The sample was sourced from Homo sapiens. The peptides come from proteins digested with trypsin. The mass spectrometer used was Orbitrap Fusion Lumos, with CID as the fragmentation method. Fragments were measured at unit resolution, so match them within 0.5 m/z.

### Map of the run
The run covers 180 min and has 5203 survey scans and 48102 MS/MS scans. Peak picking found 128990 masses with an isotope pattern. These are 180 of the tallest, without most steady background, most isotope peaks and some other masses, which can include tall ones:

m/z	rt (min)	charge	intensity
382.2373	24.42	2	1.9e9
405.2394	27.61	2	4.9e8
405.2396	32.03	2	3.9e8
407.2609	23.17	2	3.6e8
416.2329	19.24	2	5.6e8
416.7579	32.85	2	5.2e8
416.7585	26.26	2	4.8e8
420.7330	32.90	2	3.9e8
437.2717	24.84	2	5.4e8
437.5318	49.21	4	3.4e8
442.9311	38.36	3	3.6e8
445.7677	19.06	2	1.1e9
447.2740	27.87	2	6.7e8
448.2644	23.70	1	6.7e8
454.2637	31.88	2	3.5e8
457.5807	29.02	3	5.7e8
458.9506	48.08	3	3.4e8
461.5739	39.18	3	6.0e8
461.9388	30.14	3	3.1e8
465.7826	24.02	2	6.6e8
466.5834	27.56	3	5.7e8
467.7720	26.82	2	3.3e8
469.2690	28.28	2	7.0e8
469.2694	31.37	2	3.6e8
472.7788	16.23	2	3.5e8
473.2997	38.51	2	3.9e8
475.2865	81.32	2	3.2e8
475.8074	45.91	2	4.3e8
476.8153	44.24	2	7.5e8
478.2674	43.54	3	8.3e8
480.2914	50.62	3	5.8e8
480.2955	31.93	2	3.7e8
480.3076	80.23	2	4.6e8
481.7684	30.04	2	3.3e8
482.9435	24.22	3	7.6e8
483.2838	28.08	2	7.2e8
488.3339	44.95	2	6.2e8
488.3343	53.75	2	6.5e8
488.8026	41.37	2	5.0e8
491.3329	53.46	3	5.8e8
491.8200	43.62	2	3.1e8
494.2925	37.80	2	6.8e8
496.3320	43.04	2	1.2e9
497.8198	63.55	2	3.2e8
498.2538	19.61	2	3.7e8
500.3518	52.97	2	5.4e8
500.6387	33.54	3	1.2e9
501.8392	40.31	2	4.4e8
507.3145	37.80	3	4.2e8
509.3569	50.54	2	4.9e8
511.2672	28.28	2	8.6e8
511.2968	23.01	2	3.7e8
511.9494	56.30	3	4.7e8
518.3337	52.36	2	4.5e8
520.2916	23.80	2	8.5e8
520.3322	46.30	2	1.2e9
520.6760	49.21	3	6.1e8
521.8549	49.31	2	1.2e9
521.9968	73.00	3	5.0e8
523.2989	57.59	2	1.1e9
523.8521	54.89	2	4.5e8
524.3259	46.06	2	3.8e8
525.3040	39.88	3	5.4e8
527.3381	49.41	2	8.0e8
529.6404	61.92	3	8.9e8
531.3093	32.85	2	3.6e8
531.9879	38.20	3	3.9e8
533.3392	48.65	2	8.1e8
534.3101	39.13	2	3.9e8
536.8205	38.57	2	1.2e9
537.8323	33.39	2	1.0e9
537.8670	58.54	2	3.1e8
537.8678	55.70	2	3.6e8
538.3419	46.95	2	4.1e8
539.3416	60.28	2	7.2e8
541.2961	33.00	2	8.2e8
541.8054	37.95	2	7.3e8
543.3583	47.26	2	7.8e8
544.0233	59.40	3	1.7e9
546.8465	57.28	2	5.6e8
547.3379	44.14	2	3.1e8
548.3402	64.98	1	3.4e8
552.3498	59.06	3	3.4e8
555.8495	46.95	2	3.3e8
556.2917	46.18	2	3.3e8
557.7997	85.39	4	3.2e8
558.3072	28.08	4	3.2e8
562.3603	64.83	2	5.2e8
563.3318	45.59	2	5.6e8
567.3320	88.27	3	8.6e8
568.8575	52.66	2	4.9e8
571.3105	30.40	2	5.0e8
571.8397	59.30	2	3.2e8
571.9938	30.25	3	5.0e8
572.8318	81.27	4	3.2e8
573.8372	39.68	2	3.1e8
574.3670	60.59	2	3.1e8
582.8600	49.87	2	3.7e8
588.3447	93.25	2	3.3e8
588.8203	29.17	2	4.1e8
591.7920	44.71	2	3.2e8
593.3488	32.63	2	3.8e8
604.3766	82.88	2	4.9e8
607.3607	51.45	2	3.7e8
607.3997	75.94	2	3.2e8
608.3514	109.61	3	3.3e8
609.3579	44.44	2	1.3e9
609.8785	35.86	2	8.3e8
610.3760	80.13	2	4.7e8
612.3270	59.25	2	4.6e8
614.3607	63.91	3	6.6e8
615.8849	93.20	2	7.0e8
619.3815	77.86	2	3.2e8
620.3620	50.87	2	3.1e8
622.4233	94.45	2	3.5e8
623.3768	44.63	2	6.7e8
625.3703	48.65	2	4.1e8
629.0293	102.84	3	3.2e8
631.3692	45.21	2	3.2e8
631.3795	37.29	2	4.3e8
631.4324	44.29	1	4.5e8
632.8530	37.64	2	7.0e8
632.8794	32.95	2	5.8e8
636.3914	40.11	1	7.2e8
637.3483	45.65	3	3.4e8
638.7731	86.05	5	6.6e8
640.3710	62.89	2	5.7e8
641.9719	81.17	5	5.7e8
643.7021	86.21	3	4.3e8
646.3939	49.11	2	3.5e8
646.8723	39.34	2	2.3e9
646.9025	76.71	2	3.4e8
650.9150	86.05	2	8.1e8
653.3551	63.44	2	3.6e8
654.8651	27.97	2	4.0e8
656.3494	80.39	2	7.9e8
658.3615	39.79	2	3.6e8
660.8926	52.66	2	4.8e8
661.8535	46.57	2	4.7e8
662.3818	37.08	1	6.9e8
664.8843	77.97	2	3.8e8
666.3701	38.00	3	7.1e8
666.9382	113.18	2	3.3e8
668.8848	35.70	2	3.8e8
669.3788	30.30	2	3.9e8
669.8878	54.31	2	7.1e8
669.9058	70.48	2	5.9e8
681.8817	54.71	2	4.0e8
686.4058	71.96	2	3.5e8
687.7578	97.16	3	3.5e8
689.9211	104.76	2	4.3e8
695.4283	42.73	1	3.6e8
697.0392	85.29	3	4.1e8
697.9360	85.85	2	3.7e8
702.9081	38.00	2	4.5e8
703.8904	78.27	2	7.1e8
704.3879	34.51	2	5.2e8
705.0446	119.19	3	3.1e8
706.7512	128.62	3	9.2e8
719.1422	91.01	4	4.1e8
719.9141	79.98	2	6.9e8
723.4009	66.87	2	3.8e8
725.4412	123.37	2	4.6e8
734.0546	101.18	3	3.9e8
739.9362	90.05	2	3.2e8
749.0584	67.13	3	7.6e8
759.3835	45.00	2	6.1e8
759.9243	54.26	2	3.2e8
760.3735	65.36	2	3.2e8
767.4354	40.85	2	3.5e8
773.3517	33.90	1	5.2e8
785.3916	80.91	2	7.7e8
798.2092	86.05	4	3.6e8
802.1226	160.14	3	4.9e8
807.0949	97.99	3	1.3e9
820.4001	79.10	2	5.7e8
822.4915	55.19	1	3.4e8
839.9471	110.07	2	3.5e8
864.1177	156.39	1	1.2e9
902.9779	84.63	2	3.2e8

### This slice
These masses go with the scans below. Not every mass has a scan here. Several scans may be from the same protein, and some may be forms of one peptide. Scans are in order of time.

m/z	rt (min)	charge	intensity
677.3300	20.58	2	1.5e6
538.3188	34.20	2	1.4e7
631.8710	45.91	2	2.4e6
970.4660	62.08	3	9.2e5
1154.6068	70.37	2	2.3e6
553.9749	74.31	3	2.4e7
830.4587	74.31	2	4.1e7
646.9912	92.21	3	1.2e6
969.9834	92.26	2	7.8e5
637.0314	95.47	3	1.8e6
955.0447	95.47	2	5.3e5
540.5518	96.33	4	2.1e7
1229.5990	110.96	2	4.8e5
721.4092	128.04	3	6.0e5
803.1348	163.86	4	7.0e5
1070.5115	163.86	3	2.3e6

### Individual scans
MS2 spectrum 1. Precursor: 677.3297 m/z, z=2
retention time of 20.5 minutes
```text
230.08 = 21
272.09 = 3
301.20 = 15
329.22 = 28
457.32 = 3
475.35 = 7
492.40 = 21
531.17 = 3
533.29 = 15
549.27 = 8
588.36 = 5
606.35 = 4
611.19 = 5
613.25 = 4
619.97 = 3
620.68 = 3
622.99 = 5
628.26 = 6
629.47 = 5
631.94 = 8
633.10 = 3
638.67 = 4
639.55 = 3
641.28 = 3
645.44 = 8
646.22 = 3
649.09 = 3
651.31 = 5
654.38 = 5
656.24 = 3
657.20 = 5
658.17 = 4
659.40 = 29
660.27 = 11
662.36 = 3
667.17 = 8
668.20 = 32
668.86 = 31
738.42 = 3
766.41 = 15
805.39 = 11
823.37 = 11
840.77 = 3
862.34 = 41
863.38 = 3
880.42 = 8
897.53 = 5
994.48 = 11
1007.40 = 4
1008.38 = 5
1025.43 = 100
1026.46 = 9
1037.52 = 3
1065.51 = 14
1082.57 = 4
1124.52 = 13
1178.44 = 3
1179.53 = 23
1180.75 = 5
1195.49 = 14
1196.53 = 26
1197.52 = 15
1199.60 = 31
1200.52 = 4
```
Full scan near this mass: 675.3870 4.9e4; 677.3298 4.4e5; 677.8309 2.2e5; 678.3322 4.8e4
Proposed sequence: (+229.16)-VYGGC(+57.02)GGNANR
Confidence: confident, 99%
Protein: Collagen alpha-1(VII) chain (COL7A1, Q02388)
Ion assignments: 272.09 = y2-NH3; 301.20 = a1; 329.22 = b1; 492.40 = b2; 549.27 = b3; 606.35 = b4; 668.20 = p-H2O++; 738.42 = a5; 766.41 = b5; 805.39 = y8; 823.37 = b6; 862.34 = y9; 863.38 = y9 M+1; 880.42 = b7; 994.48 = b8; 1007.40 = y10-H2O; 1008.38 = y10-NH3; 1025.43 = y10; 1026.46 = y10 M+1; 1037.52 = a9; 1065.51 = b9; 1179.53 = b10

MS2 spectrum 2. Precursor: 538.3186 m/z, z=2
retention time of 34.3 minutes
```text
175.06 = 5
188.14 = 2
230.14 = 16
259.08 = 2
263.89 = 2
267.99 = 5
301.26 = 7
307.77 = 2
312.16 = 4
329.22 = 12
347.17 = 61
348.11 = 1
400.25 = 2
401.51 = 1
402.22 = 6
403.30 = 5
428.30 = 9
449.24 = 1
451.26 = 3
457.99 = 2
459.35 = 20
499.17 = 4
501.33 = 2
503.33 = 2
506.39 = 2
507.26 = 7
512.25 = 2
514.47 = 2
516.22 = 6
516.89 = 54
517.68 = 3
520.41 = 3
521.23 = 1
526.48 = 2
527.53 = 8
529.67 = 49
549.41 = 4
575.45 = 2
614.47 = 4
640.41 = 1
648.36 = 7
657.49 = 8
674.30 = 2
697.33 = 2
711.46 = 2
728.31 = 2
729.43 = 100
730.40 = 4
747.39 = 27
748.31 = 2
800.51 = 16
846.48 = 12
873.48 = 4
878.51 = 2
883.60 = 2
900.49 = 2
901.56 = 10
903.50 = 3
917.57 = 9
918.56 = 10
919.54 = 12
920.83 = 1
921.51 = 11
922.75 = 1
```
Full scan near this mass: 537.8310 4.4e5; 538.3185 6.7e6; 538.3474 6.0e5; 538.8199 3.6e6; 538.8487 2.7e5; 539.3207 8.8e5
Proposed sequence: (+229.16)-VVVSDATR
Confidence: confident, 99%
Protein: Collagen alpha-1(VII) chain (COL7A1, Q02388)
Ion assignments: 175.06 = y1; 301.26 = a1; 329.22 = b1; 347.17 = y3; 400.25 = a2; 428.30 = b2; 529.67 = p-H2O++; 614.47 = b4; 648.36 = y6; 729.43 = b5; 747.39 = y7; 748.31 = y7 M+1; 800.51 = b6; 873.48 = a7; 901.56 = b7

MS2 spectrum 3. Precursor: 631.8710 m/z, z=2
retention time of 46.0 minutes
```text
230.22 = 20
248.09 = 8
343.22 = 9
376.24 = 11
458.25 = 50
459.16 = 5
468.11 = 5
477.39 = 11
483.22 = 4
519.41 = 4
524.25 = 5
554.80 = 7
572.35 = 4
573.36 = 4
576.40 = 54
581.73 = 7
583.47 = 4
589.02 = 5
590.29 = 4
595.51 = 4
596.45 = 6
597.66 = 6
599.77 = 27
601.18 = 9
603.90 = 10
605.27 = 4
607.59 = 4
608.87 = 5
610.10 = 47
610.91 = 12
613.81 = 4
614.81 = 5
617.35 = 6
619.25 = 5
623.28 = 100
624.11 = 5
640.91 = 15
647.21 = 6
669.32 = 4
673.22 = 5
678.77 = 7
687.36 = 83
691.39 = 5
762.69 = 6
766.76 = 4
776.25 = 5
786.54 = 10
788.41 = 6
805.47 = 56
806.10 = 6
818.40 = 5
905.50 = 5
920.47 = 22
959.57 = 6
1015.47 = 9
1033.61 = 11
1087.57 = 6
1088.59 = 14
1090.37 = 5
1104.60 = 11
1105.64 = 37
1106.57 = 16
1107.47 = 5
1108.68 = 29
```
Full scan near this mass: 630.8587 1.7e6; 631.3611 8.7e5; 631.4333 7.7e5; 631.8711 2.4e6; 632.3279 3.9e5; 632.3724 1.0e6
Proposed sequence: (+229.16)-LDNDTVK(+229.16)
Confidence: fairly confident, 95%
Protein: Msx2-interacting protein (SPEN, Q96T58)
Ion assignments: 343.22 = b1; 376.24 = y1; 458.25 = b2; 459.16 = b2 M+1; 572.35 = b3; 576.40 = y3; 623.28 = p-H2O++; 669.32 = b4-H2O; 687.36 = b4; 691.39 = y4; 805.47 = y5; 920.47 = y6

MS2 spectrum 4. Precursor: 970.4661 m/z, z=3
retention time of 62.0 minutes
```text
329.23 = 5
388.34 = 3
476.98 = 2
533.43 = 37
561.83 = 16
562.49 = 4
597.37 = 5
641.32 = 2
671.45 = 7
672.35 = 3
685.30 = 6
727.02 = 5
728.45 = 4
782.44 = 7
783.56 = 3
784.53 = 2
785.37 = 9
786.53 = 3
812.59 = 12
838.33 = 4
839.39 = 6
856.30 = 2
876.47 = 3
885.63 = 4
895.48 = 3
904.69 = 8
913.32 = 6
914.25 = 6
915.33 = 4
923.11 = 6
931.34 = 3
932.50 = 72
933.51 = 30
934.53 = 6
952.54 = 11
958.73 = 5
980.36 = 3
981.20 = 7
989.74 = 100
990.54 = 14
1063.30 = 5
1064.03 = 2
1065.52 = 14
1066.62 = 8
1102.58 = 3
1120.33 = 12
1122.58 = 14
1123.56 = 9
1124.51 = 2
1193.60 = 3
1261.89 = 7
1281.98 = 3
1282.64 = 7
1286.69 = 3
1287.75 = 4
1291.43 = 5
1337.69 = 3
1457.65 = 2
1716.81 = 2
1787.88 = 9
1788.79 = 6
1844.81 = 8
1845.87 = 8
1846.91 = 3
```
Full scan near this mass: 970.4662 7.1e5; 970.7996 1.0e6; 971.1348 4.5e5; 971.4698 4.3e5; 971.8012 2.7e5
Proposed sequence: (+229.16)-GTP(+15.99)GIGGFP(+15.99)GPSGNDGSAGP(+15.99)P(+15.99)GPP(+15.99)GSVGPR
Confidence: leaning, 70%
Protein: Collagen alpha-1(VII) chain (COL7A1, Q02388), if the peptide is right
Ion assignments: 329.23 = y3; 388.34 = b2; 533.43 = y11++; 561.83 = y12++; 597.37 = y13++; 671.45 = b5; 672.35 = b5 M+1; 685.30 = y7; 727.02 = y16++; 728.45 = b6; 782.44 = y8; 783.56 = y8 M+1; 785.37 = b7; 786.53 = b7 M+1; 812.59 = y18++; 839.39 = y9; 885.63 = b18-H2O++; 895.48 = y20-H2O++; 904.69 = y20++; 923.11 = b19++; 932.50 = b8; 933.51 = b8 M+1; 952.54 = y10; 989.74 = y22++; 1063.30 = y23++; 1065.52 = y11; 1066.62 = y11 M+1; 1102.58 = b10; 1120.33 = y25++; 1122.58 = y12; 1123.56 = y12 M+1; 1193.60 = y13; 1261.89 = y28++; 1286.69 = b12; 1337.69 = y15; 1457.65 = b14; 1716.81 = b17; 1787.88 = b18; 1788.79 = b18 M+1; 1844.81 = b19; 1845.87 = b19 M+1

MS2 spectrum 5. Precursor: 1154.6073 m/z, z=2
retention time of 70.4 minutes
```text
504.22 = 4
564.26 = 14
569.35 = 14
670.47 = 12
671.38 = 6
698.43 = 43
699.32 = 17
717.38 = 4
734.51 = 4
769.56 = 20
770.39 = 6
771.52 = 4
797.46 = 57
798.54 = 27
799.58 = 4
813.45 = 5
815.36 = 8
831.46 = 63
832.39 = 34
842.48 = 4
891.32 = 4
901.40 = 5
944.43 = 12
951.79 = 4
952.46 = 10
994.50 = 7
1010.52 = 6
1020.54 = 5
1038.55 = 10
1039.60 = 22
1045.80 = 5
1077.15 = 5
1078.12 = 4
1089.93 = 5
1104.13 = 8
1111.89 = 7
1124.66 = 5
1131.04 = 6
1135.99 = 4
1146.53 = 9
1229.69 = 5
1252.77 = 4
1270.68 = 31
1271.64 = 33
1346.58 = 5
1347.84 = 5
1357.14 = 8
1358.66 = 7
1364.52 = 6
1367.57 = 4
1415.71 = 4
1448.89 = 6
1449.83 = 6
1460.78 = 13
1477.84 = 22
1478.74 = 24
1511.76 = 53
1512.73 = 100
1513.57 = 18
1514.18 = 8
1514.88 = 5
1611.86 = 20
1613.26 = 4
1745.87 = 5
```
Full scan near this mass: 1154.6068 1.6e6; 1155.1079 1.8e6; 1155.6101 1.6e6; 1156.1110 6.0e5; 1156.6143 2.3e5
Proposed sequence: (+229.16)-GPGQEVPGSPQTLPGISSSQR
Confidence: confident, 99%
Protein: Collagen alpha-1(VII) chain (COL7A1, Q02388)
Ion assignments: 564.26 = y5; 569.35 = b4; 670.47 = a5 or y13-H2O++; 698.43 = b5; 699.32 = b5 M+1; 717.38 = y7-NH3; 734.51 = y7; 769.56 = a6; 797.46 = b6; 798.54 = b6 M+1; 813.45 = y8-H2O; 831.46 = y8; 832.39 = y8 M+1; 944.43 = y9; 1010.52 = a9; 1020.54 = b9-H2O; 1038.55 = b9; 1146.53 = p-NH3++; 1252.77 = y12-H2O; 1270.68 = y12; 1449.83 = a13; 1460.78 = b13-NH3; 1477.84 = b13; 1478.74 = b13 M+1; 1511.76 = y15

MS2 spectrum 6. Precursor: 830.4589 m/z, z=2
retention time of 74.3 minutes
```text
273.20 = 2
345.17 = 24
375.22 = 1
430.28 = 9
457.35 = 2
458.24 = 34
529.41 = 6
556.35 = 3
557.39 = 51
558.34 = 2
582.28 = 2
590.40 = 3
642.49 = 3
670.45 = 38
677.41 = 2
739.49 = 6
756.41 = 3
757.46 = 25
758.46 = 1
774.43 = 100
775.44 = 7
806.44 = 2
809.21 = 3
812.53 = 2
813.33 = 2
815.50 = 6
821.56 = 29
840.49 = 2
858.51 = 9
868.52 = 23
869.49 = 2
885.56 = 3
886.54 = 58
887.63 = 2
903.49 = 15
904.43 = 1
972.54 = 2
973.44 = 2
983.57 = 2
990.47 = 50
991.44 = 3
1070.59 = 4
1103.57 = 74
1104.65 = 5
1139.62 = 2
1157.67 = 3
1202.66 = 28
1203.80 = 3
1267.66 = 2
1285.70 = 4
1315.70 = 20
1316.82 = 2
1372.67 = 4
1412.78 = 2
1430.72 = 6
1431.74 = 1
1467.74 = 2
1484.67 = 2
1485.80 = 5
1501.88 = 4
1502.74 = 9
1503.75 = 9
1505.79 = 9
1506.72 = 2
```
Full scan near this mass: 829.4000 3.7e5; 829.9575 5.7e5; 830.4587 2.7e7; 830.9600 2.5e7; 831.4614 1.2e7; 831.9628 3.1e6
Proposed sequence: (+229.16)-DLVLSEPSSQSLR
Confidence: confident, 99%
Protein: Collagen alpha-1(VII) chain (COL7A1, Q02388)
Ion assignments: 345.17 = b1; 375.22 = y3; 430.28 = a2; 458.24 = b2; 529.41 = a3; 557.39 = b3; 558.34 = b3 M+1; 590.40 = y5; 642.49 = a4; 670.45 = b4; 739.49 = b5-H2O; 756.41 = y7-H2O; 757.46 = b5; 758.46 = b5 M+1; 774.43 = y7; 775.44 = y7 M+1; 821.56 = p-H2O++; 858.51 = a6; 868.52 = b6-H2O; 885.56 = y8-H2O; 886.54 = b6; 887.63 = b6 M+1; 903.49 = y8; 904.43 = y8 M+1; 983.57 = b7; 990.47 = y9; 991.44 = y9 M+1; 1070.59 = b8; 1103.57 = y10; 1104.65 = y10 M+1; 1139.62 = b9-H2O; 1157.67 = b9; 1202.66 = y11; 1203.80 = y11 M+1; 1267.66 = b10-H2O; 1285.70 = b10; 1315.70 = y12; 1316.82 = y12 M+1; 1372.67 = b11; 1467.74 = b12-H2O; 1485.80 = b12

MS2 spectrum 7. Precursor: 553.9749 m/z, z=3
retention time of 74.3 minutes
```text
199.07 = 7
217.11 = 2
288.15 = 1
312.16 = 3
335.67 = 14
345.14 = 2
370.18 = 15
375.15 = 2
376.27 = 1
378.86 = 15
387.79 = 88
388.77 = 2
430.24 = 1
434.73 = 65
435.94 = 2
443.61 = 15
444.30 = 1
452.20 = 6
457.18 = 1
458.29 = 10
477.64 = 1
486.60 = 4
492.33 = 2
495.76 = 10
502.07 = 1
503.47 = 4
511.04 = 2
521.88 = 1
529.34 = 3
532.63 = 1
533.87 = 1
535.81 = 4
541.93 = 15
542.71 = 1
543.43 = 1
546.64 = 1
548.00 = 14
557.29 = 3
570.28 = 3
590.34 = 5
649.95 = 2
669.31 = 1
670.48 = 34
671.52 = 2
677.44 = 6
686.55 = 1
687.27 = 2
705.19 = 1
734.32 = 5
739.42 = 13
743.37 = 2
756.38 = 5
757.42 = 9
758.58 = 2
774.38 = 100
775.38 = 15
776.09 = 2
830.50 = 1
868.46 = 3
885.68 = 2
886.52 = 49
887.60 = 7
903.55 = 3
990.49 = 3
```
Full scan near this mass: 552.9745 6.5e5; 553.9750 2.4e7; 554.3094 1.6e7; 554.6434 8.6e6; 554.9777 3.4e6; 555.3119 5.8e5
The same neutral mass as scan 6, in a different charge state and at about the same time. Recurring here: scan 6's b4, b5, b6, y3, y5, y7, y8 and y9.
Proposed sequence: (+229.16)-DLVLSEPSSQSLR
Confidence: confident, 99%
Protein: Collagen alpha-1(VII) chain (COL7A1, Q02388)
Ion assignments: 335.67 = b4++; 345.14 = b1; 375.15 = y3; 378.86 = y7-H2O++; 387.79 = y7++; 434.73 = b6-H2O++; 452.20 = y8++; 458.29 = b2; 495.76 = y9++; 529.34 = a3; 535.81 = b8++; 548.00 = p-H2O+++; 557.29 = b3; 570.28 = b9-H2O++; 590.34 = y5; 670.48 = b4; 671.52 = b4 M+1; 677.44 = y6; 739.42 = b5-H2O; 743.37 = b12++; 756.38 = y7-H2O; 757.42 = b5; 758.58 = b5 M+1; 774.38 = y7; 775.38 = y7 M+1; 868.46 = b6-H2O; 886.52 = b6; 887.60 = b6 M+1; 903.55 = y8; 990.49 = y9

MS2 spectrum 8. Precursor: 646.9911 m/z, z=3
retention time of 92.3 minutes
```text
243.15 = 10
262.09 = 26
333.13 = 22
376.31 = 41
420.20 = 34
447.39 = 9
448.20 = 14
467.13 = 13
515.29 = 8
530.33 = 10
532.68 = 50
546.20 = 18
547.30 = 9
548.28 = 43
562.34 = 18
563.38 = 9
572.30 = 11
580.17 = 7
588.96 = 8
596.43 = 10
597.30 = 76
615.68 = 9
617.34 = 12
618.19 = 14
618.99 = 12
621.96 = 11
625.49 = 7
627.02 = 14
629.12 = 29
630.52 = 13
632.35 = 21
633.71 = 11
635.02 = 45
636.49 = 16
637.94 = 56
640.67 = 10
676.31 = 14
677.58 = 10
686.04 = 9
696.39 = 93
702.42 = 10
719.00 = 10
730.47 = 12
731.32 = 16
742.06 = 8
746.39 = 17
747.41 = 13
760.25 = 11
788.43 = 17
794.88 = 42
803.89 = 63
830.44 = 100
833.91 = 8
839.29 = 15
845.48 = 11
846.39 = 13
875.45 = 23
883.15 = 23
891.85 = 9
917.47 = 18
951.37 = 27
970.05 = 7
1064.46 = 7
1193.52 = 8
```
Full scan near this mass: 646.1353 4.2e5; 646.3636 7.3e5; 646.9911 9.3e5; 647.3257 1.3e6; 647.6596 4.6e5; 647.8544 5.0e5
Proposed sequence: (+229.16)-GDDPSSYLEVVQSASR
Confidence: confident, 99%
Protein: Clathrin heavy chain 2 (CLTCL1, P53675)
Ion assignments: 262.09 = y2; 333.13 = y3; 420.20 = y4; 532.68 = b8++; 548.28 = y5; 597.30 = b9++; 637.94 = b10-H2O++; 696.39 = b11++; 746.39 = y7; 788.43 = b6; 794.88 = b13-H2O++; 803.89 = b13++; 830.44 = b14-H2O++; 875.45 = y8; 883.15 = b15++; 951.37 = b7; 1064.46 = b8; 1193.52 = b9

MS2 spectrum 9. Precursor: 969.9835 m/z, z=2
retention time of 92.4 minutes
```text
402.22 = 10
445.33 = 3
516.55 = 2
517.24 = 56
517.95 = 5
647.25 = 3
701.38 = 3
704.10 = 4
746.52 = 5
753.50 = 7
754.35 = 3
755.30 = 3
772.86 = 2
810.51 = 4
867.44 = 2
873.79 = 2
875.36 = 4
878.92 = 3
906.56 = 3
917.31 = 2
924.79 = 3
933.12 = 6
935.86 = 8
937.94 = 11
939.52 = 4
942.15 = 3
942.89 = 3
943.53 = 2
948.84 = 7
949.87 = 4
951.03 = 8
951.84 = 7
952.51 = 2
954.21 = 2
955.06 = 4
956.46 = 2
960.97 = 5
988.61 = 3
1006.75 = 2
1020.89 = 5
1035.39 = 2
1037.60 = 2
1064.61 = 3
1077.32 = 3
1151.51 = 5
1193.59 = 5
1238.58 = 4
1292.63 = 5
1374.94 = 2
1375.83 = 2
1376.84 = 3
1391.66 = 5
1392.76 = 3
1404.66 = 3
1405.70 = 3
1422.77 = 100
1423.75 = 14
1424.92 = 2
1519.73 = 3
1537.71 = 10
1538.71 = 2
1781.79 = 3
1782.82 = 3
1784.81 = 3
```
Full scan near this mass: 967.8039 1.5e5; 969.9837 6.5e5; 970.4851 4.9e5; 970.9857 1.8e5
The same neutral mass as scan 8, at another charge and at about the same time. The peaks in common include scan 8's b8, b9 and y7.
Proposed sequence: (+229.16)-GDDPSSYLEVVQSASR
Confidence: confident, 99%
Protein: Clathrin heavy chain 2 (CLTCL1, P53675)
Ion assignments: 402.22 = b2; 517.24 = b3; 647.25 = y6; 701.38 = b5; 746.52 = y7; 960.97 = p-H2O++; 988.61 = y9; 1064.61 = b8; 1193.59 = b9; 1238.58 = y11; 1292.63 = b10; 1391.66 = b11; 1392.76 = b11 M+1; 1404.66 = y13-H2O; 1422.77 = y13; 1423.75 = y13 M+1; 1537.71 = y14; 1538.71 = y14 M+1

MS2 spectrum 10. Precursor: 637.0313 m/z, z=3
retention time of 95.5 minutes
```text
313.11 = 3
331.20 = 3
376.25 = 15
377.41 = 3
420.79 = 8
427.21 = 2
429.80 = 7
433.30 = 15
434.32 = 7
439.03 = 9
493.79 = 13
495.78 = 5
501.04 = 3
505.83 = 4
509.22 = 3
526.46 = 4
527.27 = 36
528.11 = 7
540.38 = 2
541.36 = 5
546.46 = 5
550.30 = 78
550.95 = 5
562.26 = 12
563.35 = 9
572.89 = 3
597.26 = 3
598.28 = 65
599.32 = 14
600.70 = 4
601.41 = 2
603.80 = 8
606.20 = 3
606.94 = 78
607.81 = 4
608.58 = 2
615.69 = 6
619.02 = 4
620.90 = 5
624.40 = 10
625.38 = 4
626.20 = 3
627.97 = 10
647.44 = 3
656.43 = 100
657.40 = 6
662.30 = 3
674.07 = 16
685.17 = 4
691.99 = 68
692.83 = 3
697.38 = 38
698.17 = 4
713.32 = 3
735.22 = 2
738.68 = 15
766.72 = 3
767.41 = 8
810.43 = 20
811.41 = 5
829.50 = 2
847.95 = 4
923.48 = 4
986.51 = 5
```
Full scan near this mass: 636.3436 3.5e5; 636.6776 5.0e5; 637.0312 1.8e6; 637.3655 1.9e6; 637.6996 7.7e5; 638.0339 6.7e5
Proposed sequence: (+229.16)-QVAASTAQLLVAC(+47.98)K(+229.16)
Confidence: fairly confident, 90%
Protein: Talin-1 (TLN1, Q9Y490) (or a close relative)
Ion assignments: 376.25 = y1; 377.41 = y1 M+1; 420.79 = b7-H2O++; 493.79 = b8++; 509.22 = y2-H2O; 526.46 = y7++; 527.27 = y2; 528.11 = y2 M+1; 550.30 = b9++; 562.26 = y8++; 598.28 = y3; 606.94 = b10++; 691.99 = b12++; 697.38 = y4; 767.41 = b13++ or y13-H2O++; 810.43 = y5; 811.41 = y5 M+1; 923.48 = y6; 986.51 = b8

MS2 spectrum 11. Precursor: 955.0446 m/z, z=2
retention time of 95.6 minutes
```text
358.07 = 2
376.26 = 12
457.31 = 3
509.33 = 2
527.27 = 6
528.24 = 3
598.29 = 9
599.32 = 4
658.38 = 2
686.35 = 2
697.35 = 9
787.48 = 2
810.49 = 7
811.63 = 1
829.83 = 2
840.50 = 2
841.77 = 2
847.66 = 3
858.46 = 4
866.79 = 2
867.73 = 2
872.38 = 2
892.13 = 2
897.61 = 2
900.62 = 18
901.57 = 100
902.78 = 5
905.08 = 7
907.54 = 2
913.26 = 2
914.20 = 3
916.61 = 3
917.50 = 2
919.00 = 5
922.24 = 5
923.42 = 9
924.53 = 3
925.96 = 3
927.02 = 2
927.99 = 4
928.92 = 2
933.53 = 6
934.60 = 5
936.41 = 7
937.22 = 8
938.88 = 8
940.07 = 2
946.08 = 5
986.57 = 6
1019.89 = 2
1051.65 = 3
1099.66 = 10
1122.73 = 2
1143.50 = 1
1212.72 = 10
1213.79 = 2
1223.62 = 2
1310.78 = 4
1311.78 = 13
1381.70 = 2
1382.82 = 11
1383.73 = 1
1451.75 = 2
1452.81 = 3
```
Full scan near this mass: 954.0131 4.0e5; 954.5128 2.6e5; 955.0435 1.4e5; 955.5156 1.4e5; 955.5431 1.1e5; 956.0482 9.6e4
The same neutral mass as scan 10, in a different charge state and at about the same time. The peaks in common include scan 10's b8, y1, y2, y3, y4, y5 and y6.
Proposed sequence: (+229.16)-QVAASTAQLLVAC(+47.98)K(+229.16)
Confidence: fairly confident, 90%
Protein: Talin-1 (TLN1, Q9Y490) (or a close relative)
Ion assignments: 376.26 = y1; 457.31 = b2; 509.33 = y2-H2O; 527.27 = y2; 598.29 = y3; 686.35 = b5; 697.35 = y4; 787.48 = b6; 810.49 = y5; 811.63 = y5 M+1; 840.50 = b7-H2O; 858.46 = b7; 923.42 = y6; 924.53 = y6 M+1; 946.08 = p-H2O++; 986.57 = b8; 1051.65 = y7; 1099.66 = b9; 1122.73 = y8; 1212.72 = b10; 1213.79 = b10 M+1; 1310.78 = y10; 1311.78 = b11; 1382.82 = b12; 1383.73 = b12 M+1; 1452.81 = y12

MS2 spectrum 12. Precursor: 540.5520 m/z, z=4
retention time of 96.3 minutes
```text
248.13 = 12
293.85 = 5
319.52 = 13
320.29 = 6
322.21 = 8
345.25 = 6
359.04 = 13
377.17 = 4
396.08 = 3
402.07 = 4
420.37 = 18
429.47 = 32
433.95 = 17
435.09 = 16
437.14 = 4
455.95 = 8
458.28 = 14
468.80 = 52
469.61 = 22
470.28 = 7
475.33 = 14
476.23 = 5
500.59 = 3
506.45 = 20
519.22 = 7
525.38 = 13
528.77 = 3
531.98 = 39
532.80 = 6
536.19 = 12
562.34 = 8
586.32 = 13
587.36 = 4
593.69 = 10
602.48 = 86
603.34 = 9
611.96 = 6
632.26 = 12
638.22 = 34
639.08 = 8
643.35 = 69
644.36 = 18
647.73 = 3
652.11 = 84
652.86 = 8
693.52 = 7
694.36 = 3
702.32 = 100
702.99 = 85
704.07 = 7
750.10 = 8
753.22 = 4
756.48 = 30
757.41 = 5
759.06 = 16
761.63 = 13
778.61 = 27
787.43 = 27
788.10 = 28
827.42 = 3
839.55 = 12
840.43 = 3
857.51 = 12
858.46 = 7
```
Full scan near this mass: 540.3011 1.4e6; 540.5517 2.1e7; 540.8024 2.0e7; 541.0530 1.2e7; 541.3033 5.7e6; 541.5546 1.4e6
Proposed sequence: none found

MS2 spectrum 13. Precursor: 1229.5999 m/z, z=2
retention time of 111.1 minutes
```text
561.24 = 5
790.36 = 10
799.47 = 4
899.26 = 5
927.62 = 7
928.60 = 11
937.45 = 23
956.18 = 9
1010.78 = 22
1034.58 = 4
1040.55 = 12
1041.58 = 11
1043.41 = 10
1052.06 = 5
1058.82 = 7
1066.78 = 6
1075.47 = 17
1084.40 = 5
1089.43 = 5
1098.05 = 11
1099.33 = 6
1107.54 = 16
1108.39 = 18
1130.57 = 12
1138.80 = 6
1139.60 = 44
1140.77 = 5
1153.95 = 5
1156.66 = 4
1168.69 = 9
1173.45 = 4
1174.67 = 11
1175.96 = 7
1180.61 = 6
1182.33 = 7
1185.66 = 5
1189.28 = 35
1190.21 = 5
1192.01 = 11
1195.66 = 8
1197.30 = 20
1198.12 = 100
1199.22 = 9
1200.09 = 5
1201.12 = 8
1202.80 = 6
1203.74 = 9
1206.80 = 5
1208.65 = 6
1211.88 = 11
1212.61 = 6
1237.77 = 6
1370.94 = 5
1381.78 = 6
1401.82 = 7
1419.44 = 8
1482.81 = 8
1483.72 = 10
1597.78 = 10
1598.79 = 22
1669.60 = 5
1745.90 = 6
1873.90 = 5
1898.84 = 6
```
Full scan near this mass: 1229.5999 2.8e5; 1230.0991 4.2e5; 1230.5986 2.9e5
Proposed sequence: unassigned

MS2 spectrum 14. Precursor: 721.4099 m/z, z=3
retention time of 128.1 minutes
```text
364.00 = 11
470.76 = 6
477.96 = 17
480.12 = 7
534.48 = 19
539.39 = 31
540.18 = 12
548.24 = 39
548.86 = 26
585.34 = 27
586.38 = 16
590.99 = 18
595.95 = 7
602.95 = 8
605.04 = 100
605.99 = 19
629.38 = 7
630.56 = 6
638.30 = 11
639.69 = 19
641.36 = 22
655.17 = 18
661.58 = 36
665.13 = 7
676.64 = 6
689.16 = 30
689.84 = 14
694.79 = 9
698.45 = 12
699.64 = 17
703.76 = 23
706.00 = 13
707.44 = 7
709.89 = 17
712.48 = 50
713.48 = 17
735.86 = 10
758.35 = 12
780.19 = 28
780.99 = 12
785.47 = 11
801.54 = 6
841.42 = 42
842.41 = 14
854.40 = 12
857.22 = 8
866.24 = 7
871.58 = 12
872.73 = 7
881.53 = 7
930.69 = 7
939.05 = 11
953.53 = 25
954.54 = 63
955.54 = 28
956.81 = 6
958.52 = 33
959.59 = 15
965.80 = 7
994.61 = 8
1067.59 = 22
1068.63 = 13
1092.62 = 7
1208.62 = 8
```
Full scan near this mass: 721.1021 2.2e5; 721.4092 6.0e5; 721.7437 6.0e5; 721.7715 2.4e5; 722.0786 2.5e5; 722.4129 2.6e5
Proposed sequence: (+229.16)-TAVQEISHLIEPLANAAR
Confidence: confident, 99%
Protein: Talin-1 (TLN1, Q9Y490)
Ion assignments: 477.96 = y9++; 534.48 = y10++; 548.24 = b8++; 595.95 = b9-H2O++; 602.95 = y11++; 605.04 = b9++; 629.38 = b4; 661.58 = b10++; 712.48 = y7; 713.48 = y7 M+1; 758.35 = b5; 841.42 = y8; 842.41 = y8 M+1; 871.58 = b6; 872.73 = b6 M+1; 954.54 = y9; 955.54 = y9 M+1; 958.52 = b7; 959.59 = b7 M+1; 994.61 = b17++; 1067.59 = y10; 1068.63 = y10 M+1; 1208.62 = b9

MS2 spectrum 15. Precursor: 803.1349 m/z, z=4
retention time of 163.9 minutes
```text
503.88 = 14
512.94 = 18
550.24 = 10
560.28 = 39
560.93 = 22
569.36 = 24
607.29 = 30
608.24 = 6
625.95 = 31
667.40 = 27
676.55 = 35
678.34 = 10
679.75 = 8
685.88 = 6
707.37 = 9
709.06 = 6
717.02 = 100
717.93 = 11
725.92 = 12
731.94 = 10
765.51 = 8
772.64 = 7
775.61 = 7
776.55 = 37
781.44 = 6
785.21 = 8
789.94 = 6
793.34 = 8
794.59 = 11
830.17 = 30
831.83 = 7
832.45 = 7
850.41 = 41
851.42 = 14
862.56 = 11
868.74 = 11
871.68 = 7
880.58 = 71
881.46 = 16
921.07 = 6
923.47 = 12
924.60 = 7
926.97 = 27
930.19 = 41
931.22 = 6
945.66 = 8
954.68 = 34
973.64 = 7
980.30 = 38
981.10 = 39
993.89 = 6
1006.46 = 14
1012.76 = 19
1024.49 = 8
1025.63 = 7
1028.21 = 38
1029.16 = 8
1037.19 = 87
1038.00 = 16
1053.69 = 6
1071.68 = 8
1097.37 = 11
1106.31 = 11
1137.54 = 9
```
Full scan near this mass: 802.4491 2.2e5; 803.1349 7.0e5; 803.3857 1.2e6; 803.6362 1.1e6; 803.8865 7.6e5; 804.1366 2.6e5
Proposed sequence: (+229.16)-YDQATDTILTVTENIFSSMGDAGEM(+15.99)VR
Confidence: confident, 99%
Protein: Talin-1 (TLN1, Q9Y490)
Ion assignments: 550.24 = y4; 607.29 = y5; 678.34 = y6; 707.37 = b4; 765.51 = y14++; 793.34 = y7; 830.17 = y15++; 850.41 = y8; 851.42 = y8 M+1; 880.58 = y16++; 923.47 = b6; 924.60 = b6 M+1; 930.19 = y17++; 945.66 = b15-H2O++; 954.68 = b15++; 980.30 = y18++; 1006.46 = b7-H2O; 1024.49 = b7; 1028.21 = b16++; 1037.19 = y19++; 1071.68 = b17++; 1137.54 = b8

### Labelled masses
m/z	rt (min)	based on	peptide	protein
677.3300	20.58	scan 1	(+229.16)-VYGGC(+57.02)GGNANR	COL7A1
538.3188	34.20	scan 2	(+229.16)-VVVSDATR	COL7A1
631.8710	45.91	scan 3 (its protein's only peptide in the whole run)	(+229.16)-LDNDTVK(+229.16)	SPEN (rests on one peptide)
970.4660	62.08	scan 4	(+229.16)-GTP(+15.99)GIGGFP(+15.99)GPSGNDGSAGP(+15.99)P(+15.99)GPP(+15.99)GSVGPR (uncertain)	COL7A1, if the peptide is right
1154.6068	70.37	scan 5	(+229.16)-GPGQEVPGSPQTLPGISSSQR	COL7A1
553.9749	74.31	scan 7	(+229.16)-DLVLSEPSSQSLR	COL7A1
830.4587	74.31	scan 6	(+229.16)-DLVLSEPSSQSLR	COL7A1
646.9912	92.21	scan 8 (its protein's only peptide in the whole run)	(+229.16)-GDDPSSYLEVVQSASR	CLTCL1 (rests on one peptide)
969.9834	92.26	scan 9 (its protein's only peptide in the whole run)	(+229.16)-GDDPSSYLEVVQSASR	CLTCL1 (rests on one peptide)
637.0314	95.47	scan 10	(+229.16)-QVAASTAQLLVAC(+47.98)K(+229.16)	TLN1 (or a close relative)
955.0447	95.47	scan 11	(+229.16)-QVAASTAQLLVAC(+47.98)K(+229.16)	TLN1 (or a close relative)
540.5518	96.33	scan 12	unknown	-
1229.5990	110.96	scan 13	unknown	-
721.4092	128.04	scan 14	(+229.16)-TAVQEISHLIEPLANAAR	TLN1
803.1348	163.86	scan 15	(+229.16)-YDQATDTILTVTENIFSSMGDAGEM(+15.99)VR	TLN1
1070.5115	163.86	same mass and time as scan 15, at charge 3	(+229.16)-YDQATDTILTVTENIFSSMGDAGEM(+15.99)VR	TLN1

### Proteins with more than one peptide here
- Scans 1, 2, 5, 6 and 7: 4 peptides of Collagen alpha-1(VII) chain (COL7A1, Q02388). These scans cover residues 237-249, 606-613, 994-1014 and 2908-2918 of its 2944 residues. Scan 4 may belong here too.
- Scans 10, 11, 14 and 15: 3 peptides of Talin-1 (TLN1, Q9Y490). These scans cover residues 798-824, 1704-1721 and 2430-2443 of its 2541 residues. 1 of the peptides could also come from a close relative.